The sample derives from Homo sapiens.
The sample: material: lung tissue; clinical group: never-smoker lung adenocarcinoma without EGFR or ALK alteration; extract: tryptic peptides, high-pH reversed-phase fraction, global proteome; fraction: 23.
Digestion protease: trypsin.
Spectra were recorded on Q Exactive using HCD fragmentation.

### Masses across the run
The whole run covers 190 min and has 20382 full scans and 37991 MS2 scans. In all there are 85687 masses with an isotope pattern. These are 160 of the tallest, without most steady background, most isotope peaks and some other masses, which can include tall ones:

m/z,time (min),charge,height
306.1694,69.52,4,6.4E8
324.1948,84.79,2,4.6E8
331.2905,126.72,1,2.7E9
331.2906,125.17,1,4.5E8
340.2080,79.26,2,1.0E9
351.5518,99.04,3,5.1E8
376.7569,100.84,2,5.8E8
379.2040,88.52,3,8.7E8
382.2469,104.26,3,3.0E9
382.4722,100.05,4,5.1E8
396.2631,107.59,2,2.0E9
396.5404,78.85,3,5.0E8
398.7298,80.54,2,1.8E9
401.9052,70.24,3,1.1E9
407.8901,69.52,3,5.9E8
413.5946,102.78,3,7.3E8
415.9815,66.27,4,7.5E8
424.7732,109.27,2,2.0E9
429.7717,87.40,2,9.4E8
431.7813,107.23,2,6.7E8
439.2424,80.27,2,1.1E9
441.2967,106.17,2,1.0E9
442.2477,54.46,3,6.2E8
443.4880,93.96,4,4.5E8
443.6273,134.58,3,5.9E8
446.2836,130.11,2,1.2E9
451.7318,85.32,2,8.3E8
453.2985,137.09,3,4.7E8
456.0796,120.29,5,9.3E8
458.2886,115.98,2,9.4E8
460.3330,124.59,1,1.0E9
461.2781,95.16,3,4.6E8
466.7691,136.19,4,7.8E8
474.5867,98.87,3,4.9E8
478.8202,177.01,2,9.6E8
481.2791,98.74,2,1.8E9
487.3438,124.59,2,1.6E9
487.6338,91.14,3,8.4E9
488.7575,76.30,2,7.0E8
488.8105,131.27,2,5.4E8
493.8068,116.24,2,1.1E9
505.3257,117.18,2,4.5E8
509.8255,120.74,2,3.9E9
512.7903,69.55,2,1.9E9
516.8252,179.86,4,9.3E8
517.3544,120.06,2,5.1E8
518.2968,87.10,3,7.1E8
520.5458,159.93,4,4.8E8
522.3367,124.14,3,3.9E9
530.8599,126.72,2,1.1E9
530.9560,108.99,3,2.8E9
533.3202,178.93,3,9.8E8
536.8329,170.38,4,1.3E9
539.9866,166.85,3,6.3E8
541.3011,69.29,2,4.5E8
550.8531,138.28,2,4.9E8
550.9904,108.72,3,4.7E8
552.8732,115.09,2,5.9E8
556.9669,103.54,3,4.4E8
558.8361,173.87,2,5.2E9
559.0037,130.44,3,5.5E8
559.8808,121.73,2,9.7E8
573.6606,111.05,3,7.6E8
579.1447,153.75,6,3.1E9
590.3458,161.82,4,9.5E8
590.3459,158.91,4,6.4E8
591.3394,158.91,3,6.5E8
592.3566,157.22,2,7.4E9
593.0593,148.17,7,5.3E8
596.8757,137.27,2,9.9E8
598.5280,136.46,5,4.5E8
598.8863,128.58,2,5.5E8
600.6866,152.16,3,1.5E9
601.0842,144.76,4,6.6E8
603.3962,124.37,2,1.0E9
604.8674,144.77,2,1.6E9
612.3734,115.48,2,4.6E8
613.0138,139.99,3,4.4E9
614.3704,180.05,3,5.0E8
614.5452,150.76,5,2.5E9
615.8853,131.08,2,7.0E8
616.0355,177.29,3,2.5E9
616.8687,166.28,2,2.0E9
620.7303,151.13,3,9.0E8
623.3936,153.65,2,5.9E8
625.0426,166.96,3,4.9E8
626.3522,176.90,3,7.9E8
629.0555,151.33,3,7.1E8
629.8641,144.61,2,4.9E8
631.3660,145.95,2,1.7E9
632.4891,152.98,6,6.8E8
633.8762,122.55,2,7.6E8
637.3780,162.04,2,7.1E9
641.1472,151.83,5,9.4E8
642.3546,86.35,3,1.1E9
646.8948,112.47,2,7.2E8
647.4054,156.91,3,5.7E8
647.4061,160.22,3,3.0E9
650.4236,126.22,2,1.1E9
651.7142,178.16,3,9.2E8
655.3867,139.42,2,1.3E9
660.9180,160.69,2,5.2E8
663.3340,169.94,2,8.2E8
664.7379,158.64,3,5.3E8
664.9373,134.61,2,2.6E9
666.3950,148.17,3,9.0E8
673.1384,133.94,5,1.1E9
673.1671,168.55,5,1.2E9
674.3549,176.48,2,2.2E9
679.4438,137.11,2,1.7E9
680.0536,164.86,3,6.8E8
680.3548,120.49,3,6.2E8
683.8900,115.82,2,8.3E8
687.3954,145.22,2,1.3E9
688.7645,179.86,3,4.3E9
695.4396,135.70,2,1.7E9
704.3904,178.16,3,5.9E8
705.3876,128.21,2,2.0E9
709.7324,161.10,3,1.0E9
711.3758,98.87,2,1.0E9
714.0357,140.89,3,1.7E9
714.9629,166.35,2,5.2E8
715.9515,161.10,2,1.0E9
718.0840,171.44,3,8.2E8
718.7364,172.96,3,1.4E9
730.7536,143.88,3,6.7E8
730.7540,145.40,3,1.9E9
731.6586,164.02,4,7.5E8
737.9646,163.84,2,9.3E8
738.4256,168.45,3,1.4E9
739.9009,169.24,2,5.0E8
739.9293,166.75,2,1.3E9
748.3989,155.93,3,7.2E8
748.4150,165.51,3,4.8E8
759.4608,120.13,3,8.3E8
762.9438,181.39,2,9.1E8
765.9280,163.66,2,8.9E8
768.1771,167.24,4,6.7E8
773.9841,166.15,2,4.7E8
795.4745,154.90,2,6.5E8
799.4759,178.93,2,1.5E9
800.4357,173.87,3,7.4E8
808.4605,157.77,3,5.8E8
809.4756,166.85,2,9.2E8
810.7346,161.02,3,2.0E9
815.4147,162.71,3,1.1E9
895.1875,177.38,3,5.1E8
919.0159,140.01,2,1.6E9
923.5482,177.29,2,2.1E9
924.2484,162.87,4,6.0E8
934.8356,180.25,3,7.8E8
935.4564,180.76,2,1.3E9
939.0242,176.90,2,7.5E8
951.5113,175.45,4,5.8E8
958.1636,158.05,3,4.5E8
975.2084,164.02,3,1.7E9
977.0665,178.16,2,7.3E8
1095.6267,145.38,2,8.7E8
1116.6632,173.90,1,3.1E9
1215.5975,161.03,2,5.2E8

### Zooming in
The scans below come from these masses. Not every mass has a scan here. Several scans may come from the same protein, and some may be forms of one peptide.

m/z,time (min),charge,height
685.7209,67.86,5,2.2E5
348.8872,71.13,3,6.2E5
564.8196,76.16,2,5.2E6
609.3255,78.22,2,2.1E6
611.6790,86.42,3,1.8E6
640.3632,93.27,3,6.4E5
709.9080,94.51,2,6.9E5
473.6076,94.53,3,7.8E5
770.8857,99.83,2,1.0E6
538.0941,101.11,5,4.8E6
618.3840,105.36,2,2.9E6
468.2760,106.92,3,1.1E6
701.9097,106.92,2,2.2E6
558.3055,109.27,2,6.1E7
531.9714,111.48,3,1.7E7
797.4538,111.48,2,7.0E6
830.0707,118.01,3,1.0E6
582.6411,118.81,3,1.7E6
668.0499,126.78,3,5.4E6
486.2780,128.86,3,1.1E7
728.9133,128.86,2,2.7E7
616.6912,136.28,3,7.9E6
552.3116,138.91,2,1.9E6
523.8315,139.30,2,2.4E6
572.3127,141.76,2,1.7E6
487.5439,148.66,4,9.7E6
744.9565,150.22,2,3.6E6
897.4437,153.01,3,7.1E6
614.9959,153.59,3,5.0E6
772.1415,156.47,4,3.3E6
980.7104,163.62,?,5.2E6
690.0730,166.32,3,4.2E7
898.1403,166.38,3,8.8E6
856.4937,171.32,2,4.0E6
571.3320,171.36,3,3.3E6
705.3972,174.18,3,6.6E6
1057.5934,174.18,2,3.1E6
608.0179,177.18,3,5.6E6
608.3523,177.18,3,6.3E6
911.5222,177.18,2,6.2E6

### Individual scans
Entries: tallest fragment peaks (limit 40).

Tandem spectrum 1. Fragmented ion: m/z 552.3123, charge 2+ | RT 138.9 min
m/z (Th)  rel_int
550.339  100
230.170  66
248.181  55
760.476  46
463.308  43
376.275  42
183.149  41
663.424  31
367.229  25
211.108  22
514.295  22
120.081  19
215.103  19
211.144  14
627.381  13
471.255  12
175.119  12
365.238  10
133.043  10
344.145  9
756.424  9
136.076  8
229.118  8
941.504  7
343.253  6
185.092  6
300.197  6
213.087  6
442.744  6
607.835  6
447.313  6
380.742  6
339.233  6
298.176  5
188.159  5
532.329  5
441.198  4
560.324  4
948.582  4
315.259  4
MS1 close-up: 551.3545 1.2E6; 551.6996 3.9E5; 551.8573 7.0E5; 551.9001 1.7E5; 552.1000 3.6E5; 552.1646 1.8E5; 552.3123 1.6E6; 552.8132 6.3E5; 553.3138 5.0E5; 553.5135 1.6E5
Candidate peptides:
  [Acetyl]-SVDPLSSK[TMT6plex] (99%)
From: Transcription factor MafF (MAFF, Q9ULX9)
Identified fragments: 183.149 [int. PL-CO] | 185.092 [int. DP-CO] | 211.108 [b2-H2O] | 211.144 [int. PL] | 213.087 [int. DP] | 215.103 [int. VD] | 229.118 [b2] | 230.170 [tag ion] | 298.176 [int. PLS] | 344.145 [b3] | 376.275 [y1] | 380.742 [y5++] | 441.198 [b4] | 463.308 [y2] | 532.329 [y3-H2O] | 550.339 [y3] | 663.424 [y4] | 760.476 [y5]

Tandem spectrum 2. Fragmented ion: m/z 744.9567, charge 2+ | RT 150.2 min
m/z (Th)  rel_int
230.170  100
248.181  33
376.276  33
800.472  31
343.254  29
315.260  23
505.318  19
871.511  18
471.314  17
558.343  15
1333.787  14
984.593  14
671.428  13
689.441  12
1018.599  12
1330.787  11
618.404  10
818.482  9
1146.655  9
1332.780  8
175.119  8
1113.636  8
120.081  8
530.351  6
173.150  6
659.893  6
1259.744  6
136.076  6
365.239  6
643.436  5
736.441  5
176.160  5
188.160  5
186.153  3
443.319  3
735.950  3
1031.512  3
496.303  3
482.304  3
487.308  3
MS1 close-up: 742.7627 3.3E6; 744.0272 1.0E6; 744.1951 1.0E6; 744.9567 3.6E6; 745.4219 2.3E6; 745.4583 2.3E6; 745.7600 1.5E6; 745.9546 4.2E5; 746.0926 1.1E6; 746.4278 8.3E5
Candidate peptides:
  [TMT6plex]-LQSLEAIEK[TMT6plex] (99%)
From: Filamin A-interacting protein 1-like (FILIP1L, Q4L180)
Identified fragments: 230.170 [tag ion] | 315.260 [a1] | 343.254 [b1] | 376.276 [y1] | 443.319 [a2] | 471.314 [b2] | 487.308 [y2-H2O] | 505.318 [y2] | 530.351 [a3] | 558.343 [b3] | 618.404 [y3] | 643.436 [a4] | 671.428 [b4] | 689.441 [y4] | 735.950 [p-H2O++] | 736.441 [p-NH3++] | 800.472 [b5] | 818.482 [y5] | 871.511 [b6] | 984.593 [b7] | 1018.599 [y7] | 1113.636 [b8] | 1146.655 [y8]

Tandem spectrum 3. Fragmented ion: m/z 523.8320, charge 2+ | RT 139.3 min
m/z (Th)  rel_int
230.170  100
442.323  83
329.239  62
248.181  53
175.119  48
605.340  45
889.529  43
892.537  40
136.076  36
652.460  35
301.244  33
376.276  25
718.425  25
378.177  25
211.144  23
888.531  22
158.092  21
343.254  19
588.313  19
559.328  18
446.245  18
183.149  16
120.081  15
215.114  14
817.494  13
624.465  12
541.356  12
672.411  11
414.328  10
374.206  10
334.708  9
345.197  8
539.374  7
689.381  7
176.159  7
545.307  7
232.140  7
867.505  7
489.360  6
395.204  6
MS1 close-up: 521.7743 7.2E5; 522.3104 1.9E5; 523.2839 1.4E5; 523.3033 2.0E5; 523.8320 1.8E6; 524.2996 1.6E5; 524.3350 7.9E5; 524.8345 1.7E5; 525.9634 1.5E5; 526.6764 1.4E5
Candidate peptides:
  [TMT6plex]-VIPLYGR (99%)
From: E3 ubiquitin-protein ligase RNF185 (RNF185, Q96GF1)
Identified fragments: 136.076 [immonium Y] | 158.092 [y1-NH3] | 175.119 [y1] | 183.149 [int. IP-CO] | 211.144 [int. IP] | 215.114 [y2-NH3] | 230.170 [tag ion] | 232.140 [y2] | 301.244 [a1] | 329.239 [b1] | 374.206 [int. PLY] | 378.177 [y3-NH3] | 395.204 [y3] | 414.328 [a2] | 442.323 [b2] | 539.374 [b3] | 588.313 [y5-NH3] | 605.340 [y5] | 624.465 [a4] | 652.460 [b4] | 718.425 [y6]

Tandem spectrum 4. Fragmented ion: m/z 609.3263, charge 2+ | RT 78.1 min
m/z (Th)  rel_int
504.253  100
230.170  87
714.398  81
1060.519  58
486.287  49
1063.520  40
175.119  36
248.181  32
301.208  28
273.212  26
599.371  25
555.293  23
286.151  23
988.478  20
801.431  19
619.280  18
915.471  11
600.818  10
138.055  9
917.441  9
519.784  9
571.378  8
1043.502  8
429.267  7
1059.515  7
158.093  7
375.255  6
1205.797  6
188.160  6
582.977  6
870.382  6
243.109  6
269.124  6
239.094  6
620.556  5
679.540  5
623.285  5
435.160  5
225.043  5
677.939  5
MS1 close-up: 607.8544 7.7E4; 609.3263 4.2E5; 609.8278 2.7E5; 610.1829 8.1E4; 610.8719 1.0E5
Candidate peptides:
  [TMT6plex]-AGQLDSNQR (99%)
From: Neuron navigator 1 (NAV1, Q8NEY1)
Identified fragments: 158.093 [y1-NH3] | 175.119 [y1] | 230.170 [tag ion] | 243.109 [int. NQ] | 273.212 [a1] | 286.151 [y2-NH3] | 301.208 [b1] | 486.287 [b3] | 504.253 [y4] | 571.378 [a4] | 599.371 [b4] | 600.818 [p-NH3++] | 619.280 [y5] | 714.398 [b5] | 801.431 [b6] | 915.471 [b7] | 917.441 [y8]

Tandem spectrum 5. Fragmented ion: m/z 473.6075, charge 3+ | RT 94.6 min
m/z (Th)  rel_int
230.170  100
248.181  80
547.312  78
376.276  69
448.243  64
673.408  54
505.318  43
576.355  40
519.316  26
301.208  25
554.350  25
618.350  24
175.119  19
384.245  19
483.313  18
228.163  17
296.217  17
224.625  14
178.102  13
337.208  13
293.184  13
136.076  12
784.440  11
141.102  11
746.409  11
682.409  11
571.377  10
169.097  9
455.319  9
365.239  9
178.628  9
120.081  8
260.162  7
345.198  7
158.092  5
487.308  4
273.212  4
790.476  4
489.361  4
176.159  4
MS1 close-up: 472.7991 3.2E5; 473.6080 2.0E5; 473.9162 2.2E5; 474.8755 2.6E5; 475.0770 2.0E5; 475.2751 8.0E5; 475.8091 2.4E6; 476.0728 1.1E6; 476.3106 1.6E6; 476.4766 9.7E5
Candidate peptides:
  [TMT6plex]-AM[Oxidation]VAQPAEK[TMT6plex] (99%)
From: Protein Niban 1 (NIBAN1, Q9BZQ8)
Identified fragments: 141.102 [int. PA-CO] | 169.097 [int. PA] | 230.170 [tag ion] | 273.212 [a1] | 301.208 [b1] | 337.208 [y4++] | 376.276 [y1] | 384.245 [b2-CH4SO] | 448.243 [b2] | 483.313 [b3-CH4SO] | 487.308 [y2-H2O] | 505.318 [y2] | 519.316 [a3] | 547.312 [b3] | 554.350 [b4-CH4SO] | 576.355 [y3] | 618.350 [b4] | 673.408 [y4] | 682.409 [b5-CH4SO] | 746.409 [b5] | 784.440 [y5-NH3]

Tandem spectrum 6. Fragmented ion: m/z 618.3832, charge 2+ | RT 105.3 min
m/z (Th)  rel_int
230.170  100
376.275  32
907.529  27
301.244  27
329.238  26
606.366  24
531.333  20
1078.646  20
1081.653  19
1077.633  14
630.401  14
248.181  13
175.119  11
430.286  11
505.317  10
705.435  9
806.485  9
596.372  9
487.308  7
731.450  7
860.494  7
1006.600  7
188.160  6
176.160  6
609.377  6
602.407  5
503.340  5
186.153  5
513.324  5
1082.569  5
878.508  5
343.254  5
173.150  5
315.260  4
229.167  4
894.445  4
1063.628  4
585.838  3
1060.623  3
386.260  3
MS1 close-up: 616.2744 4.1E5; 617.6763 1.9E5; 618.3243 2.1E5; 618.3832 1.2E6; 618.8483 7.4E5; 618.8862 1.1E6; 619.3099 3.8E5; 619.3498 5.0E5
Candidate peptides:
  [TMT6plex]-VTTVTEK[TMT6plex] (99%)
From: Filamin A-interacting protein 1-like (FILIP1L, Q4L180)
Identified fragments: 230.170 [tag ion] | 301.244 [a1] | 329.238 [b1] | 376.275 [y1] | 430.286 [b2] | 487.308 [y2-H2O] | 503.340 [a3] | 505.317 [y2] | 513.324 [b3-H2O] | 531.333 [b3] | 602.407 [a4] | 606.366 [y3] | 609.377 [p-H2O++] | 630.401 [b4] | 705.435 [y4] | 731.450 [b5] | 806.485 [y5] | 860.494 [b6] | 907.529 [y6]

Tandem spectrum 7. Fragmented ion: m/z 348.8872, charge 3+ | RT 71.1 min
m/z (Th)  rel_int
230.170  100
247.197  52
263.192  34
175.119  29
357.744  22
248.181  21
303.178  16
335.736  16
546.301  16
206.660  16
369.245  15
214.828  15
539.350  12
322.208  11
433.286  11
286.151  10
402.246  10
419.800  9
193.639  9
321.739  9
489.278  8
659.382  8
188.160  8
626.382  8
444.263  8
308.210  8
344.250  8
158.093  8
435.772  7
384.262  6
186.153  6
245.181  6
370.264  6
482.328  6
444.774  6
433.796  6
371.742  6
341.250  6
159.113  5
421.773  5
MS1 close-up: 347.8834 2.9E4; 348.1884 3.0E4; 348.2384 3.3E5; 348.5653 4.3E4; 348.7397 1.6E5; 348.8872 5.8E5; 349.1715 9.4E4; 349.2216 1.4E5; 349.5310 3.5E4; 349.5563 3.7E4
Candidate peptides:
  [TMT6plex]-RLGSVQR (99%)
From: RNA ligase 1 (RLIG1, Q8N999)
Identified fragments: 158.093 [y1-NH3] | 175.119 [y1] | 193.639 [b1++] | 230.170 [tag ion] | 286.151 [y2-NH3] | 303.178 [y2] | 322.208 [b4++] | 371.742 [b5++] | 402.246 [y3] | 435.772 [b6++] | 482.328 [b2-NH3] | 489.278 [y4] | 539.350 [b3-NH3] | 546.301 [y5] | 626.382 [b4-NH3] | 659.382 [y6]

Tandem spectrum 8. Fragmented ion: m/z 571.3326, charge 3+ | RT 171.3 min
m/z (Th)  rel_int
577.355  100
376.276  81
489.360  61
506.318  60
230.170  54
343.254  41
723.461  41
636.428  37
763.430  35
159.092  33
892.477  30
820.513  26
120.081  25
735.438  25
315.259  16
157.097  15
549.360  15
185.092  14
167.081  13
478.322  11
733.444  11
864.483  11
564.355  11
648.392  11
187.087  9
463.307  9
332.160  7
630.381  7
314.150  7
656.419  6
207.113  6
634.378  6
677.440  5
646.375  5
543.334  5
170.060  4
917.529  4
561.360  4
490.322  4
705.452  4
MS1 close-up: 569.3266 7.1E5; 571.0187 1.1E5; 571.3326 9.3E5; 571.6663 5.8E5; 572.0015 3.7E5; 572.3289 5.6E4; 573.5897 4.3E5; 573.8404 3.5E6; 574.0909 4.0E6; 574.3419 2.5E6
Candidate peptides:
  [TMT6plex]-LYAWEPSFLK[TMT6plex] (99%)
From: ATP-binding cassette sub-family C member 3 (ABCC3, O15438)
Identified fragments: 120.081 [immonium F] | 157.097 [int. PS-CO] | 159.092 [immonium W] | 167.081 [int. PS-H2O] | 185.092 [int. PS] | 230.170 [tag ion] | 314.150 [int. PSF-H2O] | 315.259 [a1] | 332.160 [int. PSF] | 343.254 [b1] | 376.276 [y1] | 478.322 [a2] | 489.360 [y2] | 506.318 [b2] | 549.360 [a3] | 577.355 [b3] | 636.428 [y3] | 705.452 [y4-H2O] | 723.461 [y4] | 735.438 [a4] | 763.430 [b4] | 820.513 [y5] | 864.483 [a5] | 892.477 [b5]

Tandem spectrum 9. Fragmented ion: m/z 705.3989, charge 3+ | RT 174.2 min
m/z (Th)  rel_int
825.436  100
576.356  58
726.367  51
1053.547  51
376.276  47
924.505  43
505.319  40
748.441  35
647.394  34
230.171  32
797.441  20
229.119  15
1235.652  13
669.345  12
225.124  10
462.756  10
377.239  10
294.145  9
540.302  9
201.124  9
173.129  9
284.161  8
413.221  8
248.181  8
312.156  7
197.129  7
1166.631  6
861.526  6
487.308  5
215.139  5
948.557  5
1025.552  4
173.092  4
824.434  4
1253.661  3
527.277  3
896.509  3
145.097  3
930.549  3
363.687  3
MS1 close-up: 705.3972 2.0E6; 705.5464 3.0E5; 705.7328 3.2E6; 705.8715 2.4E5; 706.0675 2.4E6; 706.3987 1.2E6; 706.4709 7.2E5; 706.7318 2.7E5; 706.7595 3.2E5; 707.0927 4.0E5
Candidate peptides:
  [TMT6plex]-FYEGVVELSLTAAEK[TMT6plex] (99%)
From: Nuclear pore complex protein Nup155 (NUP155, O75694)
Identified fragments: 145.097 [int. TA-CO] | 173.092 [int. TA] | 173.129 [int. LS-CO] | 197.129 [int. LT-H2O] | 201.124 [int. LS] | 215.139 [int. LT] | 229.119 [int. VE] | 230.171 [tag ion] | 376.276 [y1] | 377.239 [b1] | 487.308 [y2-H2O] | 505.319 [y2] | 540.302 [b2] | 576.356 [y3] | 647.394 [y4] | 669.345 [b3] | 726.367 [b4] | 748.441 [y5] | 797.441 [a5] | 825.436 [b5] | 861.526 [y6] | 896.509 [a6] | 924.505 [b6] | 930.549 [y7-H2O] | 948.557 [y7] | 1025.552 [a7] | 1053.547 [b7] | 1166.631 [b8] | 1235.652 [b9-H2O] | 1253.661 [b9]

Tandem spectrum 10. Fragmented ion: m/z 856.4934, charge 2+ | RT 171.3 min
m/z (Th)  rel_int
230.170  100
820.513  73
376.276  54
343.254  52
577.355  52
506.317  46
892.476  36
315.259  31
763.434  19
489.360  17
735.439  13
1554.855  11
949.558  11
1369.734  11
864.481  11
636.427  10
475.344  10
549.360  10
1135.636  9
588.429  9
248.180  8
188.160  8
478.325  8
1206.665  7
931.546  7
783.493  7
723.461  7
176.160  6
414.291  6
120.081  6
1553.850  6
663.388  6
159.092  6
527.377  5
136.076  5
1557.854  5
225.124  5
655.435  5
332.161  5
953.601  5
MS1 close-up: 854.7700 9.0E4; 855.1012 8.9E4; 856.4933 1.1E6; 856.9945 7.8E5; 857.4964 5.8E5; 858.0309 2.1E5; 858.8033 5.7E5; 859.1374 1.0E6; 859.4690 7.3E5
The same neutral mass as scan 8, in a different charge state and at about the same time. Shared peaks include that scan's b3, b4, b5, y1, y2, y3, y4 and y5.
Candidate peptides:
  [TMT6plex]-LYAWEPSFLK[TMT6plex] (99%)
From: ATP-binding cassette sub-family C member 3 (ABCC3, O15438)
Identified fragments: 120.081 [immonium F] | 136.076 [immonium Y] | 159.092 [immonium W] | 230.170 [tag ion] | 315.259 [a1] | 332.161 [int. PSF] | 343.254 [b1] | 376.276 [y1] | 478.325 [a2] | 489.360 [y2] | 506.317 [b2] | 549.360 [a3] | 577.355 [b3] | 636.427 [y3] | 723.461 [y4] | 735.439 [a4] | 763.434 [b4] | 820.513 [y5] | 864.481 [a5] | 892.476 [b5] | 931.546 [y6-H2O] | 949.558 [y6] | 1135.636 [y7] | 1206.665 [y8] | 1369.734 [y9]

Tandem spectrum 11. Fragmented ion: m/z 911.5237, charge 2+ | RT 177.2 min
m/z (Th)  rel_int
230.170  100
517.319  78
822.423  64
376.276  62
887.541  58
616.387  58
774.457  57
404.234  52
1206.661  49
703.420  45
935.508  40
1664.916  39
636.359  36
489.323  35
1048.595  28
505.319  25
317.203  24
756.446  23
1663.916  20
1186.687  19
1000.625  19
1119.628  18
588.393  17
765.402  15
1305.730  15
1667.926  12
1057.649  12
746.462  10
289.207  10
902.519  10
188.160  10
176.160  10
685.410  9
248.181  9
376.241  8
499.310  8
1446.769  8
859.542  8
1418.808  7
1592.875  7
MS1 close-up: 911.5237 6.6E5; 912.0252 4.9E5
Candidate peptides:
  [TMT6plex]-SSLVSALLGEMEK[TMT6plex] (99%)
From: ATP-binding cassette sub-family C member 3 (ABCC3, O15438)
Identified fragments: 230.170 [tag ion] | 289.207 [a1] | 317.203 [b1] | 376.241 [a2] | 376.276 [y1] | 404.234 [b2] | 489.323 [a3] | 499.310 [b3-H2O] | 505.319 [y2] | 517.319 [b3] | 588.393 [a4] | 616.387 [b4] | 636.359 [y3] | 685.410 [b5-H2O] | 703.420 [b5] | 746.462 [a6] | 756.446 [b6-H2O] | 765.402 [y4] | 774.457 [b6] | 822.423 [y5] | 859.542 [a7] | 887.541 [b7] | 902.519 [p-H2O++] | 935.508 [y6] | 1000.625 [b8] | 1048.595 [y7] | 1057.649 [b9] | 1119.628 [y8] | 1186.687 [b10] | 1206.661 [y9] | 1305.730 [y10] | 1418.808 [y11] | 1446.769 [b12]

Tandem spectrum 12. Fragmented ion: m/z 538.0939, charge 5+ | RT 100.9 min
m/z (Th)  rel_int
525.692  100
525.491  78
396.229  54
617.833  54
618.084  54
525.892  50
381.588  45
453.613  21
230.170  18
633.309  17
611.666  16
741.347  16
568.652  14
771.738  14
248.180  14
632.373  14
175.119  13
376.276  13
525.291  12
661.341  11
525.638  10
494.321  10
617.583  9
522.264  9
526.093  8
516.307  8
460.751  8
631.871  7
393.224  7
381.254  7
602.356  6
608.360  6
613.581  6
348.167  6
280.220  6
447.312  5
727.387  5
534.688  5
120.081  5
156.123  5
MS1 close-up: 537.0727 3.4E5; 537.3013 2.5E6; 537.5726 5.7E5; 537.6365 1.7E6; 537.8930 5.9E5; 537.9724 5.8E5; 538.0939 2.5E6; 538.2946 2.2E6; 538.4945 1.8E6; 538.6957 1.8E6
Candidate peptides: no peptide assigned

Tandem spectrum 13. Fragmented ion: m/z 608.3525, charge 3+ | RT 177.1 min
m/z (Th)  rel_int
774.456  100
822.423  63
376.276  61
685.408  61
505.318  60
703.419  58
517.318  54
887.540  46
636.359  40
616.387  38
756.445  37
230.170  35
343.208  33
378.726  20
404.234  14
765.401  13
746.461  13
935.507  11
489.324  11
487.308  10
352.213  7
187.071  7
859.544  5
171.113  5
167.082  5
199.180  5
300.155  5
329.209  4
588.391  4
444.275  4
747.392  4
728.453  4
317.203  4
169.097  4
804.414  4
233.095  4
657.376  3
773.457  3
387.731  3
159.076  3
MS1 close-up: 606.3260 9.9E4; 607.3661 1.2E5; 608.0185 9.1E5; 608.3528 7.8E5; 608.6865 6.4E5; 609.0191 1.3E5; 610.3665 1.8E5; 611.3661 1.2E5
Candidate peptides:
  [TMT6plex]-SSLVSALLGEMEK[TMT6plex] isolated at M+1 (99%)
From: ATP-binding cassette sub-family C member 3 (ABCC3, O15438)
Identified fragments: 159.076 [int. SA] | 171.113 [int. LG] | 187.071 [int. GE] | 230.170 [tag ion] | 300.155 [int. LGE] | 317.203 [b1] | 376.276 [y1] | 404.234 [b2] | 487.308 [y2-H2O] | 489.324 [a3] | 505.318 [y2] | 517.318 [b3] | 588.391 [a4] | 616.387 [b4] | 636.359 [y3] | 685.408 [b5-H2O] | 703.419 [b5] | 746.461 [a6] | 747.392 [y4-H2O] | 756.445 [b6-H2O] | 765.401 [y4] | 774.456 [b6] | 804.414 [y5-H2O] | 822.423 [y5] | 859.544 [a7] | 887.540 [b7] | 935.507 [y6]

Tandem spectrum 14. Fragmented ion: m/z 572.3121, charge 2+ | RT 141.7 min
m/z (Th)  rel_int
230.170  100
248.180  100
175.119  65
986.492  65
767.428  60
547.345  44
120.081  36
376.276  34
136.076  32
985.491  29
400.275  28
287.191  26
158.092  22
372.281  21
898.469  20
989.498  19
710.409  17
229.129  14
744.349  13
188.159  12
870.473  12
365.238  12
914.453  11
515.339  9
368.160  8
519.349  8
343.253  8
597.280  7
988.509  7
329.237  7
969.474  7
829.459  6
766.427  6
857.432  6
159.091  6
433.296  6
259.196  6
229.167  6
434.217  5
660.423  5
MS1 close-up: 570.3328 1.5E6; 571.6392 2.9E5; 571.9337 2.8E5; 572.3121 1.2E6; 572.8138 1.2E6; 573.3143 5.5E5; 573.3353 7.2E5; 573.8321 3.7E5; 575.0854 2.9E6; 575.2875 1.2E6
Candidate peptides:
  [TMT6plex]-GIFYGMAR (99%)
From: ATP-binding cassette sub-family C member 3 (ABCC3, O15438)
Identified fragments: 120.081 [immonium F] | 136.076 [immonium Y] | 158.092 [y1-NH3] | 175.119 [y1] | 229.129 [y2-NH3] | 230.170 [tag ion] | 259.196 [a1] | 287.191 [b1] | 368.160 [int. FYG] | 372.281 [a2] | 400.275 [b2] | 434.217 [y4] | 519.349 [a3] | 547.345 [b3] | 597.280 [y5] | 710.409 [b4] | 744.349 [y6] | 767.428 [b5] | 857.432 [y7] | 870.473 [a6] | 898.469 [b6]

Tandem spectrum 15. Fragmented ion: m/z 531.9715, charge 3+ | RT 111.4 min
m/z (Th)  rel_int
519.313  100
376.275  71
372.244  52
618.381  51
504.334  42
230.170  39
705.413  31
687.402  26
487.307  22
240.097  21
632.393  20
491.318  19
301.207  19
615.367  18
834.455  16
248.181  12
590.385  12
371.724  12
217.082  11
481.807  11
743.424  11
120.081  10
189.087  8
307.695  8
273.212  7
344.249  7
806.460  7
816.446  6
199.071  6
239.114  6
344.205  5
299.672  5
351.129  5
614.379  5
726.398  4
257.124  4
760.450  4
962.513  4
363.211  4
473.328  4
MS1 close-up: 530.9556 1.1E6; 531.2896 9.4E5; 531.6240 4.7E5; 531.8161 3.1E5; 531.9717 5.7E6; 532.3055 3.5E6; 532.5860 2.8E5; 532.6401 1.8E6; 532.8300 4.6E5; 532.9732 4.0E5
Candidate peptides:
  [TMT6plex]-AAFVSEQQQK[TMT6plex] (99%)
From: Integrin alpha-3 (ITGA3, P26006)
Identified fragments: 120.081 [immonium F] | 189.087 [int. SE-CO] | 199.071 [int. SE-H2O] | 217.082 [int. SE] | 230.170 [tag ion] | 257.124 [int. QQ] | 273.212 [a1] | 301.207 [b1] | 344.249 [a2] | 372.244 [b2] | 376.275 [y1] | 487.307 [y2-NH3] | 491.318 [a3] | 504.334 [y2] | 519.313 [b3] | 590.385 [a4] | 614.379 [y3-H2O] | 615.367 [y3-NH3] | 618.381 [b4] | 632.393 [y3] | 687.402 [b5-H2O] | 705.413 [b5] | 743.424 [y4-NH3] | 760.450 [y4] | 806.460 [a6] | 816.446 [b6-H2O] | 834.455 [b6] | 962.513 [b7]

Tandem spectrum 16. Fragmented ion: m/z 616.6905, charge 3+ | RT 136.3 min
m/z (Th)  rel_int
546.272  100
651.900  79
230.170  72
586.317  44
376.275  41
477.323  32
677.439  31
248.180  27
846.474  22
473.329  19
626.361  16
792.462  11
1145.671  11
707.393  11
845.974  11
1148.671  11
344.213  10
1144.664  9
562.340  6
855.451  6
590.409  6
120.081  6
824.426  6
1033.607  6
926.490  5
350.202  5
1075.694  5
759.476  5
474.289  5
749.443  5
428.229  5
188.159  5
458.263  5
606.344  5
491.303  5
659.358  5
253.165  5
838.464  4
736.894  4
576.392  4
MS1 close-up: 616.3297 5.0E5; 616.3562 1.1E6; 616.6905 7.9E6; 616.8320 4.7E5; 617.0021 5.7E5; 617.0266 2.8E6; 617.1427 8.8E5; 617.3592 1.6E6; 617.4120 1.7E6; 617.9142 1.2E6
Candidate peptides:
  [TMT6plex]-NSDIRGALDSITK[TMT6plex] (99%)
From: Laminin subunit beta-1 (LAMB1, P07942)
Identified fragments: 230.170 [tag ion] | 344.213 [b1] | 376.275 [y1] | 428.229 [b6-NH3++] | 477.323 [y2] | 546.272 [b3] | 586.317 [b9++] | 590.409 [y3] | 651.900 [y10++] | 659.358 [b4] | 677.439 [y4] | 736.894 [b12++] | 792.462 [y5] | 855.451 [b6-NH3] | 926.490 [b7-NH3] | 1033.607 [y8]

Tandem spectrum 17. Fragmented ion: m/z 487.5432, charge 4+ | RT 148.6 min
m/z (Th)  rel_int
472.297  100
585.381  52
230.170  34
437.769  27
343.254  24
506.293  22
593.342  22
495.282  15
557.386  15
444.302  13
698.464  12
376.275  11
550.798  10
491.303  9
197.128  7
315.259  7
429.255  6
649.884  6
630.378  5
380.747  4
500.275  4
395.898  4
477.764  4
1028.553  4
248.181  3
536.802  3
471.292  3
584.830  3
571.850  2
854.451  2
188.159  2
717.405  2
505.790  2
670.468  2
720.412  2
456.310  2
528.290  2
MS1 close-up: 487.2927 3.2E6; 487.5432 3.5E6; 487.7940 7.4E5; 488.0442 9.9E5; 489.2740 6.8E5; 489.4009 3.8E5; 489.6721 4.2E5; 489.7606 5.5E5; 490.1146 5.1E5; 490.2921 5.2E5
Candidate peptides:
  [TMT6plex]-LELLLM[Oxidation]DNLRDK[TMT6plex] (90%)
From: Integrin alpha-3 (ITGA3, P26006)
Identified fragments: 230.170 [tag ion] | 315.259 [a1] | 343.254 [b1] | 376.275 [y1] | 380.747 [y4++] | 429.255 [y5-NH3++] | 437.769 [y5++] | 444.302 [a2] | 472.297 [b2] | 491.303 [y2] | 495.282 [y6++] | 557.386 [a3] | 585.381 [b3] | 630.378 [y3-NH3] | 670.468 [a4] | 698.464 [b4] | 720.412 [b10-NH3++]

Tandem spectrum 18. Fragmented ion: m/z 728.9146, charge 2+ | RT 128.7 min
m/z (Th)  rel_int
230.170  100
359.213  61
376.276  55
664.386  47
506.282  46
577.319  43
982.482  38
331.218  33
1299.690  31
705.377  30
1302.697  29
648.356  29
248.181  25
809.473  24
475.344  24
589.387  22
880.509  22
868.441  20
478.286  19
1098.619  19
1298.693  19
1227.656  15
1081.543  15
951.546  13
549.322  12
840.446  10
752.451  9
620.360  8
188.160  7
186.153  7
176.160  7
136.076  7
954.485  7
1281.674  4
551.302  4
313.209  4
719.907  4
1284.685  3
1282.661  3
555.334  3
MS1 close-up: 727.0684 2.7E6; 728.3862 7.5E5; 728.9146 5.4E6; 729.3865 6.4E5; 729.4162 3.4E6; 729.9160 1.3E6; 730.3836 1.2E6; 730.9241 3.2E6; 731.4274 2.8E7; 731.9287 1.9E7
Candidate peptides:
  [TMT6plex]-EFAAGYNVK[TMT6plex] (99%)
From: Phospholipid hydroperoxide glutathione peroxidase GPX4 (GPX4, P36969)
Identified fragments: 136.076 [immonium Y] | 230.170 [tag ion] | 331.218 [a1] | 359.213 [b1] | 376.276 [y1] | 475.344 [y2] | 478.286 [a2] | 506.282 [b2] | 549.322 [a3] | 577.319 [b3] | 589.387 [y3] | 620.360 [a4] | 648.356 [b4] | 705.377 [b5] | 719.907 [p-H2O++] | 752.451 [y4] | 809.473 [y5] | 840.446 [a6] | 868.441 [b6] | 880.509 [y6] | 951.546 [y7] | 954.485 [a7] | 982.482 [b7] | 1081.543 [b8] | 1098.619 [y8]

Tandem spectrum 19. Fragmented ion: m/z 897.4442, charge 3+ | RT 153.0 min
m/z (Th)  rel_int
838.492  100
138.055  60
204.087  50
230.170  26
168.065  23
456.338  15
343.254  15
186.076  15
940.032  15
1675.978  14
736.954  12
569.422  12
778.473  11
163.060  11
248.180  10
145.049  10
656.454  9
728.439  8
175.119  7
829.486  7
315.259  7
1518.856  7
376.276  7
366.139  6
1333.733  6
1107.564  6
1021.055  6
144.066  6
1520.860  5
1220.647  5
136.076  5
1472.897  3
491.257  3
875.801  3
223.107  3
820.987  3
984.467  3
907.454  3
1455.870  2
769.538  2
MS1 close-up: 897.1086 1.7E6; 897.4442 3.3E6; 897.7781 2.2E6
Candidate peptides:
  [TMT6plex]-LLLSIN[Glycan:HexNAc2Hex5]VTNTR isolated at M+1 (90%)
From: Integrin alpha-3 (ITGA3, P26006)
Identified fragments: 138.055 [HexNAc fragment] | 144.066 [HexNAc fragment] | 168.065 [HexNAc-2H2O] | 175.119 [y1] | 186.076 [HexNAc-H2O] | 204.087 [HexNAc] | 230.170 [tag ion] | 315.259 [a1] | 343.254 [b1] | 366.139 [HexHexNAc] | 456.338 [b2] | 491.257 [y4] | 569.422 [b3] | 656.454 [b4] | 736.954 [Y0++] | 769.538 [b5] | 838.492 [Y1++] | 940.032 [Y2++] | 1021.055 [Y3++] | 1472.897 [Y0] | 1675.978 [Y1]

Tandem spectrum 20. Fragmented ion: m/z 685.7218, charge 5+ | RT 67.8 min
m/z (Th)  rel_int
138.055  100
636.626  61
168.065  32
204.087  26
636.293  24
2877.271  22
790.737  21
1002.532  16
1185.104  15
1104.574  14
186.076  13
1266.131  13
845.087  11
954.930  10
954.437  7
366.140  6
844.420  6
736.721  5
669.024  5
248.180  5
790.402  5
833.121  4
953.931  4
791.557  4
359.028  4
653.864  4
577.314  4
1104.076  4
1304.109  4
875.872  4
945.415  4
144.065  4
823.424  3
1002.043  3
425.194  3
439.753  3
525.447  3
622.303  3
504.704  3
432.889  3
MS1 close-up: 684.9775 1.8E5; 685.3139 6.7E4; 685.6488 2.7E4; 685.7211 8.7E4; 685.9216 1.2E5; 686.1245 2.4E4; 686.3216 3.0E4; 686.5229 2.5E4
Candidate peptides: no confident match

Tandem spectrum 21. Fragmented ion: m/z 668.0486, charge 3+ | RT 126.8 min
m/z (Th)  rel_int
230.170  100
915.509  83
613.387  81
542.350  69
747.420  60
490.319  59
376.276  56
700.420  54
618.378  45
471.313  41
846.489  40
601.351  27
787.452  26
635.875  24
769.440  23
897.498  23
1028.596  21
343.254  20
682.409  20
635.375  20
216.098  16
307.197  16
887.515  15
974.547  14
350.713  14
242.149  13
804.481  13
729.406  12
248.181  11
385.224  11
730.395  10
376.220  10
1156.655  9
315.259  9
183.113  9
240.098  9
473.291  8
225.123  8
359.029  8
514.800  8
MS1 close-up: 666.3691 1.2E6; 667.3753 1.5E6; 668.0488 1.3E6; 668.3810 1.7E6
Candidate peptides:
  [TMT6plex]-LQAASSQLQVEQNK[TMT6plex] (99%)
From: Filamin A-interacting protein 1-like (FILIP1L, Q4L180)
Identified fragments: 216.098 [int. SQ] | 230.170 [tag ion] | 242.149 [int. QL] | 315.259 [a1] | 343.254 [b1] | 376.276 [y1] | 471.313 [b2] | 473.291 [y2-NH3] | 490.319 [y2] | 542.350 [b3] | 601.351 [y3-NH3] | 613.387 [b4] | 618.378 [y3] | 682.409 [b5-H2O] | 700.420 [b5] | 729.406 [y4-H2O] | 730.395 [y4-NH3] | 747.420 [y4] | 769.440 [b6-H2O] | 787.452 [b6] | 846.489 [y5] | 887.515 [a7] | 897.498 [b7-H2O] | 915.509 [b7] | 974.547 [y6] | 1028.596 [b8] | 1156.655 [b9]

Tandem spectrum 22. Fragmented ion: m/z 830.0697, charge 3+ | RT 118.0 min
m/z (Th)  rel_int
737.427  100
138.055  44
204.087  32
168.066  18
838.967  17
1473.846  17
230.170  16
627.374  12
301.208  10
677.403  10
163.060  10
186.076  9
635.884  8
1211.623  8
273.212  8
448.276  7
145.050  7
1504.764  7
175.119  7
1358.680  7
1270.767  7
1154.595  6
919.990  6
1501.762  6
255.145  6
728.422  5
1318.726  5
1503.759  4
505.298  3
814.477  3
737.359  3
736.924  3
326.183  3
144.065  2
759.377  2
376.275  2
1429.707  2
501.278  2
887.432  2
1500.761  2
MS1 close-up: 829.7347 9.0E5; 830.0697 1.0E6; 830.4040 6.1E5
Candidate peptides:
  [TMT6plex]-N[Glycan:HexNAc2Hex5]ITIVTGAPR isolated at M+1 (90%)
From: Integrin alpha-3 (ITGA3, P26006)
Identified fragments: 138.055 [HexNAc fragment] | 144.065 [HexNAc fragment] | 168.066 [HexNAc-2H2O] | 175.119 [y1] | 186.076 [HexNAc-H2O] | 204.087 [HexNAc] | 230.170 [tag ion] | 255.145 [y2-NH3] | 326.183 [y3-NH3] | 501.278 [y5] | 635.884 [Y0++] | 737.427 [Y1++] | 814.477 [y8] | 838.967 [Y2++] | 919.990 [Y3++] | 1270.767 [Y0] | 1473.846 [Y1]

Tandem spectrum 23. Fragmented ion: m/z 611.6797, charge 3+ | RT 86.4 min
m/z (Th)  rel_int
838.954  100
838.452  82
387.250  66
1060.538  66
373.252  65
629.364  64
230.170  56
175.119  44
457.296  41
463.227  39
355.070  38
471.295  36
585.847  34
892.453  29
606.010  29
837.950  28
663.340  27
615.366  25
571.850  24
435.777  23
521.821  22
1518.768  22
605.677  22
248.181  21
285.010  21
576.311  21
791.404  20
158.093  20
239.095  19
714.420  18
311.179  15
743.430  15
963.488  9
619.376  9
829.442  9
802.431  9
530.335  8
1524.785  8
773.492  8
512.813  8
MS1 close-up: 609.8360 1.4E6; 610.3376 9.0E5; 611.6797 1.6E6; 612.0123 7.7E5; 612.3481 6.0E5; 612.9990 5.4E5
Candidate peptides:
  [TMT6plex]-GK[TMT6plex]EPATQSLGGSSR (99%)
From: Microtubule-associated serine/threonine-protein kinase 4 (MAST4, O15021)
Identified fragments: 158.093 [y1-NH3] | 175.119 [y1] | 230.170 [tag ion] | 387.250 [b3++] | 435.777 [b4++] | 463.227 [y5] | 471.295 [b5++] | 512.813 [b6-H2O++] | 521.821 [b6++] | 576.311 [y6] | 585.847 [b7++] | 605.677 [p-H2O+++] | 606.010 [p-NH3+++] | 629.364 [b8++] | 663.340 [y7] | 714.420 [b10++] | 773.492 [b3] | 791.404 [y8] | 892.453 [y9] | 963.488 [y10] | 1060.538 [y11]

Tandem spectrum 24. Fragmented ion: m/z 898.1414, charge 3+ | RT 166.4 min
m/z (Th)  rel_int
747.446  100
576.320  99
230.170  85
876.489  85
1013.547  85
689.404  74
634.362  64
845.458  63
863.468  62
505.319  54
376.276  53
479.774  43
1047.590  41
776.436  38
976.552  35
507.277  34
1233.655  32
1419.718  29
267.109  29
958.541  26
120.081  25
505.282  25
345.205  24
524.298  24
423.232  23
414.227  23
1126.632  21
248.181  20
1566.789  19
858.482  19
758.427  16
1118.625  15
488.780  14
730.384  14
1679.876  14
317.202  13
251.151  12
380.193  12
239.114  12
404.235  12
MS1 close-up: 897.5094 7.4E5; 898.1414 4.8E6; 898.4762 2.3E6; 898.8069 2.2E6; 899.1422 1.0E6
Candidate peptides:
  [TMT6plex]-SSTAISSIAADGEFLHELEEK[TMT6plex] (99%)
From: Nuclear pore complex protein Nup155 (NUP155, O75694)
Identified fragments: 120.081 [immonium F] | 230.170 [tag ion] | 239.114 [int. HE-CO] | 251.151 [int. LH] | 267.109 [int. HE] | 317.202 [b1] | 376.276 [y1] | 380.193 [int. LHE] | 404.235 [b2] | 505.282 [b3] | 505.319 [y2] | 507.277 [y6++] | 576.320 [b4] | 634.362 [y3] | 689.404 [b5] | 730.384 [y10++] | 747.446 [y4] | 758.427 [b6-H2O] | 776.436 [b6] | 845.458 [b7-H2O] | 858.482 [y5-H2O] | 863.468 [b7] | 876.489 [y5] | 958.541 [b8-H2O] | 976.552 [b8] | 1013.547 [y6] | 1047.590 [b9] | 1118.625 [b10] | 1126.632 [y7] | 1233.655 [b11] | 1419.718 [b13] | 1566.789 [b14] | 1679.876 [b15]

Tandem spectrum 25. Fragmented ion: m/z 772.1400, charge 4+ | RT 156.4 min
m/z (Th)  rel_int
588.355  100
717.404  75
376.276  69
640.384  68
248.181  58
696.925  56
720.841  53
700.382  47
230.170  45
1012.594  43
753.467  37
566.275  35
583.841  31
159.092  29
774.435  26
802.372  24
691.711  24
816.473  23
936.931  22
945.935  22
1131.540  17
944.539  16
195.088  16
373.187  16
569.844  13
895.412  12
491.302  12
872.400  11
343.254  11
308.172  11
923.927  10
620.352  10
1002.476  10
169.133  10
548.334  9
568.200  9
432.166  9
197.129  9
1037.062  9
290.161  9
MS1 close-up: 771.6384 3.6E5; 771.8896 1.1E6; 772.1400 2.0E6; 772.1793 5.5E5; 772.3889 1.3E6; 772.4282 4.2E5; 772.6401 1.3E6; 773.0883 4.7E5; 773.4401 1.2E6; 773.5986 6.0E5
Candidate peptides:
  [TMT6plex]-IQNDC[Carbamidomethyl]RDPPDYWTIHGLWPDK[TMT6plex] isolated at M+1 (99%)
From: Ribonuclease T2 (RNASET2, O00584)
Identified fragments: 159.092 [immonium W] | 195.088 [int. HG] | 230.170 [tag ion] | 308.172 [int. IHG] | 343.254 [b1] | 376.276 [y1] | 432.166 [int. DC[Carbamidomethyl]R] | 491.302 [y2] | 566.275 [b7++] | 588.355 [y3] | 700.382 [b4] | 720.841 [b10++] | 774.435 [y4] | 802.372 [b11++] | 895.412 [b12++] | 936.931 [b13-H2O++] | 944.539 [y6] | 945.935 [b13++] | 1002.476 [b14++] | 1131.540 [b7]

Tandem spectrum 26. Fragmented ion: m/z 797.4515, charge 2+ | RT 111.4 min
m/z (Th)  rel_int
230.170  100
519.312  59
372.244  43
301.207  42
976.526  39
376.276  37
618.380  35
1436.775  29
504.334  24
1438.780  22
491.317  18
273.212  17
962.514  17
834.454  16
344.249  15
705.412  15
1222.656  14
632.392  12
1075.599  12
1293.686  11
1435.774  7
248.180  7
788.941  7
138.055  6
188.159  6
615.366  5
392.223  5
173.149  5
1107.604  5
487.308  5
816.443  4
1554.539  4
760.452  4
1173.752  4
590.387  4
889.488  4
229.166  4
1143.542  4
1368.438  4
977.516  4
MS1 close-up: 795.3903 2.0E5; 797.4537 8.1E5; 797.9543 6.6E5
Same neutral mass as scan 15, at another charge and at about the same time. The peaks in common include that scan's b4, b5, b6, b7, y1, y2, y3 and y4.
Candidate peptides:
  [TMT6plex]-AAFVSEQQQK[TMT6plex] (99%)
From: Integrin alpha-3 (ITGA3, P26006)
Identified fragments: 230.170 [tag ion] | 273.212 [a1] | 301.207 [b1] | 344.249 [a2] | 372.244 [b2] | 376.276 [y1] | 487.308 [y2-NH3] | 491.317 [a3] | 504.334 [y2] | 519.312 [b3] | 590.387 [a4] | 615.366 [y3-NH3] | 618.380 [b4] | 632.392 [y3] | 705.412 [b5] | 760.452 [y4] | 788.941 [p-NH3++] | 816.443 [b6-H2O] | 834.454 [b6] | 889.488 [y5] | 962.514 [b7] | 976.526 [y6] | 1075.599 [y7] | 1222.656 [y8]

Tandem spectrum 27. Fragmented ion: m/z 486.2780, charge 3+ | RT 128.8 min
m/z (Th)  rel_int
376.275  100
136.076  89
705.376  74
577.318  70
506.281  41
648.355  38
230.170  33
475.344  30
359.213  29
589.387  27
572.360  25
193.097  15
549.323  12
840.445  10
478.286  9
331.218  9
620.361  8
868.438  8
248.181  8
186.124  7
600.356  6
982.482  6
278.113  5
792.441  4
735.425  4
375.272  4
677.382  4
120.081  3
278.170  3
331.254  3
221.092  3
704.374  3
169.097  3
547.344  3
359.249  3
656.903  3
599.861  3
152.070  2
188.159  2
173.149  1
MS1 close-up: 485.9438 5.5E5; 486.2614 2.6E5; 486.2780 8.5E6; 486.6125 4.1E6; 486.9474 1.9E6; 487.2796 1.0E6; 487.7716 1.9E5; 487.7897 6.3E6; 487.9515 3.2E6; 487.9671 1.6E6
The same neutral mass as scan 18, at another charge and at about the same time. The peaks in common include scan 18's b3, b4, b5, b6, b7, y1, y2 and y3.
Candidate peptides:
  [TMT6plex]-EFAAGYNVK[TMT6plex] (99%)
From: Phospholipid hydroperoxide glutathione peroxidase GPX4 (GPX4, P36969)
Identified fragments: 120.081 [immonium F] | 136.076 [immonium Y] | 193.097 [int. GY-CO] | 221.092 [int. GY] | 230.170 [tag ion] | 278.113 [int. YN] | 331.218 [a1] | 359.213 [b1] | 359.249 [y1-NH3] | 376.275 [y1] | 475.344 [y2] | 478.286 [a2] | 506.281 [b2] | 549.323 [a3] | 572.360 [y3-NH3] | 577.318 [b3] | 589.387 [y3] | 620.361 [a4] | 648.355 [b4] | 677.382 [a5] | 705.376 [b5] | 735.425 [y4-NH3] | 792.441 [y5-NH3] | 840.445 [a6] | 868.438 [b6] | 982.482 [b7]

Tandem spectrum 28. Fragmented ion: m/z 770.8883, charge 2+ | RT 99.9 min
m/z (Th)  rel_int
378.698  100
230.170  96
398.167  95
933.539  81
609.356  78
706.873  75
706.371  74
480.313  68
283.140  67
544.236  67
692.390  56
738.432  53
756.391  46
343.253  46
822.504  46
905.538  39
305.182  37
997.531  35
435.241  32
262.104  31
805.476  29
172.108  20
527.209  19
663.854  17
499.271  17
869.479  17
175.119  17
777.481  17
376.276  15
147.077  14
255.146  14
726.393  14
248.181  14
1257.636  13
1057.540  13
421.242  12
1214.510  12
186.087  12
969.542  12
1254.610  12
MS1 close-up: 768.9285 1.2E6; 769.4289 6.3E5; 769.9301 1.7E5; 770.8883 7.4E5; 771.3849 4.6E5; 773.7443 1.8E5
Candidate peptides:
  [TMT6plex]-IHEM[Oxidation]LQPGQDQ (99%)
From: Apolipoprotein L2 (APOL2, Q9BQE5)
Identified fragments: 147.077 [y1] | 230.170 [tag ion] | 262.104 [y2] | 283.140 [int. QPG] | 343.253 [b1] | 398.167 [int. PGQD] | 435.241 [b5++] | 480.313 [b2] | 499.271 [b6++] | 527.209 [y5-NH3] | 544.236 [y5] | 609.356 [b3] | 692.390 [b4-CH4SO] | 756.391 [b4] | 805.476 [b5-CH4SO] | 869.479 [b5] | 933.539 [b6-CH4SO] | 969.542 [a6] | 997.531 [b6]

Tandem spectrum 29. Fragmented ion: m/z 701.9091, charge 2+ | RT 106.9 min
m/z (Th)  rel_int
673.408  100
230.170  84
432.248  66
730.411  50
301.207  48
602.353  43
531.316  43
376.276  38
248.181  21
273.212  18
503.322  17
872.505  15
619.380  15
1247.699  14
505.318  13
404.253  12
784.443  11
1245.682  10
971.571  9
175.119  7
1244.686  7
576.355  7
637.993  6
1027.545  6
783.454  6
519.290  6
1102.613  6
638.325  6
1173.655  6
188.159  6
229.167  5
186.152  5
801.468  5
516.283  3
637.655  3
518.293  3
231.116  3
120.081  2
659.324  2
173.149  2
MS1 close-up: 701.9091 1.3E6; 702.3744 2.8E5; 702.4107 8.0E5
Compared with scan 5, this peptide measures about 16.00 Da lighter. Shared peaks include scan 5's b1, y1, y2, y3 and y4. Moved by the same mass: scan 5's b2 to 432.248, b3 to 531.316, b4 to 602.353, b5 to 730.411.
Candidate peptides:
  [TMT6plex]-AMVAQPAEK[TMT6plex] (99%)
From: Protein Niban 1 (NIBAN1, Q9BZQ8)
Identified fragments: 230.170 [tag ion] | 231.116 [int. MV] | 273.212 [a1] | 301.207 [b1] | 376.276 [y1] | 404.253 [a2] | 432.248 [b2] | 503.322 [a3] | 505.318 [y2] | 531.316 [b3] | 576.355 [y3] | 602.353 [b4] | 673.408 [y4] | 730.411 [b5] | 783.454 [y5-H2O] | 784.443 [y5-NH3] | 801.468 [y5] | 872.505 [y6] | 971.571 [y7] | 1027.545 [b8] | 1102.613 [y8]

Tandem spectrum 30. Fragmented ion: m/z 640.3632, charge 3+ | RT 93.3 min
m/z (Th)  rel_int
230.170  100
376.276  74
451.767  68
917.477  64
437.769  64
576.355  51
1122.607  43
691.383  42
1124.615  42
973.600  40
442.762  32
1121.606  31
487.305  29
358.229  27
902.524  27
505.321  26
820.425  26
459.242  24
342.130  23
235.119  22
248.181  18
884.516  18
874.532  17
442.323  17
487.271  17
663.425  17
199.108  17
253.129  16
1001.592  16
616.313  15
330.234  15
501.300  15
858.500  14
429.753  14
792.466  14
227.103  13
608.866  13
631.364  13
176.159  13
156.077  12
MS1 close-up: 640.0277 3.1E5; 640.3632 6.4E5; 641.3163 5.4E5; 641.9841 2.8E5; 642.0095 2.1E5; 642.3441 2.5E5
Candidate peptides:
  [TMT6plex]-RTVQSTVPEDAEK[TMT6plex] isolated at M+1 (99%)
From: Dedicator of cytokinesis protein 11 (DOCK11, Q5JSL3)
Identified fragments: 199.108 [int. PE-CO] | 227.103 [int. PE] | 230.170 [tag ion] | 342.130 [int. PED] | 376.276 [y1] | 442.762 [b6-H2O++] | 451.767 [b6++] | 459.242 [y6++] | 487.305 [y2-H2O] | 501.300 [b7++] | 505.321 [y2] | 576.355 [y3] | 691.383 [y4] | 820.425 [y5] | 874.532 [a6] | 884.516 [b6-H2O] | 902.524 [b6] | 917.477 [y6] | 973.600 [a7] | 1001.592 [b7]

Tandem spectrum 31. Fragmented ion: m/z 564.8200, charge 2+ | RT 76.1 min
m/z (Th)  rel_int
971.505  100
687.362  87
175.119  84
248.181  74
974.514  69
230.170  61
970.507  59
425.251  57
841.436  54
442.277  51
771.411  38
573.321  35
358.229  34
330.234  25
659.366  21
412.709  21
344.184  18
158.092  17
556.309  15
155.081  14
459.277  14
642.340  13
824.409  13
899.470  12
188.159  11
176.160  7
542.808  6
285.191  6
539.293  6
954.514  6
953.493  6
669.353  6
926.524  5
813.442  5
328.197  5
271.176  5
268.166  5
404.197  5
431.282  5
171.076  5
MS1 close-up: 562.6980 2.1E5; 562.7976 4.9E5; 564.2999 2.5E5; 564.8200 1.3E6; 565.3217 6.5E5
Candidate peptides:
  [TMT6plex]-QTNNPGIR (99%)
From: Cyclic GMP-AMP phosphodiesterase SMPDL3A (SMPDL3A, Q92484)
Identified fragments: 155.081 [int. PG] | 158.092 [y1-NH3] | 175.119 [y1] | 230.170 [tag ion] | 268.166 [int. PGI] | 271.176 [y2-NH3] | 328.197 [y3-NH3] | 330.234 [a1] | 358.229 [b1] | 425.251 [y4-NH3] | 431.282 [a2] | 442.277 [y4] | 459.277 [b2] | 539.293 [y5-NH3] | 573.321 [b3] | 659.366 [a4] | 669.353 [b4-H2O] | 687.362 [b4] | 771.411 [y7] | 813.442 [a6] | 824.409 [b6-NH3] | 841.436 [b6] | 926.524 [a7] | 954.514 [b7]

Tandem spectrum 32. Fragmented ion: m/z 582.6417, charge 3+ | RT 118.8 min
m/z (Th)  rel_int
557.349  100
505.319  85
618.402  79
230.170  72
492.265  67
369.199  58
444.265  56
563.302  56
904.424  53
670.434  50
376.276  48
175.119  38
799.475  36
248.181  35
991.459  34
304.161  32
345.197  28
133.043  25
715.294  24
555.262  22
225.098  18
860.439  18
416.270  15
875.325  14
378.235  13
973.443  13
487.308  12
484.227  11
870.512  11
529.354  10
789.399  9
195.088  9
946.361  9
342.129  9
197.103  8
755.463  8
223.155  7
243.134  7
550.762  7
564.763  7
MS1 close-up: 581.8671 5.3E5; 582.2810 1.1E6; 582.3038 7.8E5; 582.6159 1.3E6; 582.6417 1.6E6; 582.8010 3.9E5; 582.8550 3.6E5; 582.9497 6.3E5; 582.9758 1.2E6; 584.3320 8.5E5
Candidate peptides:
  [TMT6plex]-FDAPEDSHLEK[TMT6plex] (98%)
From: Succinate dehydrogenase assembly factor 4, mitochondrial (SDHAF4, Q5VUM1)
Identified fragments: 230.170 [tag ion] | 342.129 [int. PED] | 376.276 [y1] | 378.235 [y4++] | 487.308 [y2-H2O] | 492.265 [b2] | 505.319 [y2] | 563.302 [b3] | 564.763 [b8++] | 618.402 [y3] | 755.463 [y4] | 789.399 [b5] | 904.424 [b6] | 973.443 [b7-H2O] | 991.459 [b7]

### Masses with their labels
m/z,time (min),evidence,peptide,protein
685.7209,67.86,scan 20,no label,-
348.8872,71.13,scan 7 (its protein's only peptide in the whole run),[TMT6plex]-RLGSVQR,RLIG1 (rests on one peptide)
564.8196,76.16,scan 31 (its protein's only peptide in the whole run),[TMT6plex]-QTNNPGIR,SMPDL3A (rests on one peptide)
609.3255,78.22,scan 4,[TMT6plex]-AGQLDSNQR,NAV1
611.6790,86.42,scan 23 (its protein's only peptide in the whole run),[TMT6plex]-GK[TMT6plex]EPATQSLGGSSR,MAST4 (rests on one peptide)
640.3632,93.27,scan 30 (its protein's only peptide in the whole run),[TMT6plex]-RTVQSTVPEDAEK[TMT6plex] isolated at M+1,DOCK11 (rests on one peptide)
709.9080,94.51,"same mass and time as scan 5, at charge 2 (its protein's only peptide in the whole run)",[TMT6plex]-AM[Oxidation]VAQPAEK[TMT6plex],NIBAN1 (rests on one peptide)
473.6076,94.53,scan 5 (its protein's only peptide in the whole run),[TMT6plex]-AM[Oxidation]VAQPAEK[TMT6plex],NIBAN1 (rests on one peptide)
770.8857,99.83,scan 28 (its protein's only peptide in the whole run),[TMT6plex]-IHEM[Oxidation]LQPGQDQ,APOL2 (rests on one peptide)
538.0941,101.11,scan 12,no label,-
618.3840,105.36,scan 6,[TMT6plex]-VTTVTEK[TMT6plex],FILIP1L
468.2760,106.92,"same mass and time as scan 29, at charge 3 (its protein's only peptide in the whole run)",[TMT6plex]-AMVAQPAEK[TMT6plex],NIBAN1 (rests on one peptide)
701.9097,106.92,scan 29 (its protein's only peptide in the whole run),[TMT6plex]-AMVAQPAEK[TMT6plex],NIBAN1 (rests on one peptide)
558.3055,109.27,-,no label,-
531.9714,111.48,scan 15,[TMT6plex]-AAFVSEQQQK[TMT6plex],ITGA3
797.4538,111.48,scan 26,[TMT6plex]-AAFVSEQQQK[TMT6plex],ITGA3
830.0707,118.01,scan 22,[TMT6plex]-N[Glycan:HexNAc2Hex5]ITIVTGAPR isolated at M+1,ITGA3
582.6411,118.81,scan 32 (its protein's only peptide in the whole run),[TMT6plex]-FDAPEDSHLEK[TMT6plex],SDHAF4 (rests on one peptide)
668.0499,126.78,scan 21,[TMT6plex]-LQAASSQLQVEQNK[TMT6plex],FILIP1L
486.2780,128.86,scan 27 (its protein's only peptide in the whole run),[TMT6plex]-EFAAGYNVK[TMT6plex],GPX4 (rests on one peptide)
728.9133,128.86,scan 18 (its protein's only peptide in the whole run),[TMT6plex]-EFAAGYNVK[TMT6plex],GPX4 (rests on one peptide)
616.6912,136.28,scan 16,[TMT6plex]-NSDIRGALDSITK[TMT6plex],LAMB1
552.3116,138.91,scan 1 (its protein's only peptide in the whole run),[Acetyl]-SVDPLSSK[TMT6plex],MAFF (rests on one peptide)
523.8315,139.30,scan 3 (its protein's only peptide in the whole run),[TMT6plex]-VIPLYGR,RNF185 (rests on one peptide)
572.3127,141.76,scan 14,[TMT6plex]-GIFYGMAR,ABCC3
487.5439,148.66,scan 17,[TMT6plex]-LELLLM[Oxidation]DNLRDK[TMT6plex],ITGA3
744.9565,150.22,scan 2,[TMT6plex]-LQSLEAIEK[TMT6plex],FILIP1L
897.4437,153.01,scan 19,[TMT6plex]-LLLSIN[Glycan:HexNAc2Hex5]VTNTR isolated at M+1,ITGA3
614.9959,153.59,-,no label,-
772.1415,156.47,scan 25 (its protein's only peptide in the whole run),[TMT6plex]-IQNDC[Carbamidomethyl]RDPPDYWTIHGLWPDK[TMT6plex] isolated at M+1,RNASET2 (rests on one peptide)
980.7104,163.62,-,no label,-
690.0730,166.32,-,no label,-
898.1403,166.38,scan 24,[TMT6plex]-SSTAISSIAADGEFLHELEEK[TMT6plex],NUP155
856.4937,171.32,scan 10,[TMT6plex]-LYAWEPSFLK[TMT6plex],ABCC3
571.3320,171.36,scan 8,[TMT6plex]-LYAWEPSFLK[TMT6plex],ABCC3
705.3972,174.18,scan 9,[TMT6plex]-FYEGVVELSLTAAEK[TMT6plex],NUP155
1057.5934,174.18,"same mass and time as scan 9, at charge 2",[TMT6plex]-FYEGVVELSLTAAEK[TMT6plex],NUP155
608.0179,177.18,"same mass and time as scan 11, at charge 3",[TMT6plex]-SSLVSALLGEMEK[TMT6plex],ABCC3
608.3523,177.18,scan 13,[TMT6plex]-SSLVSALLGEMEK[TMT6plex] isolated at M+1,ABCC3
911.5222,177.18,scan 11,[TMT6plex]-SSLVSALLGEMEK[TMT6plex],ABCC3

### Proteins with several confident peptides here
- Scans 2, 6 and 21: 3 peptides of Filamin A-interacting protein 1-like (FILIP1L, Q4L180). These scans cover residues 518-538 and 592-600 of its 1135 residues.
- Scans 8, 10, 11, 13 and 14: 3 peptides of ATP-binding cassette sub-family C member 3 (ABCC3, O15438). These scans cover residues 503-512, 668-680 and 1515-1522 of its 1527 residues.
- Scans 9 and 24: 2 peptides of Nuclear pore complex protein Nup155 (NUP155, O75694). These scans cover residues 925-939 and 1127-1147 of its 1391 residues.
- Scans 15, 17, 19, 22 and 26: 4 peptides of Integrin alpha-3 (ITGA3, P26006). These scans cover residues 265-274, 553-564, 629-638 and 651-661 of its 1051 residues.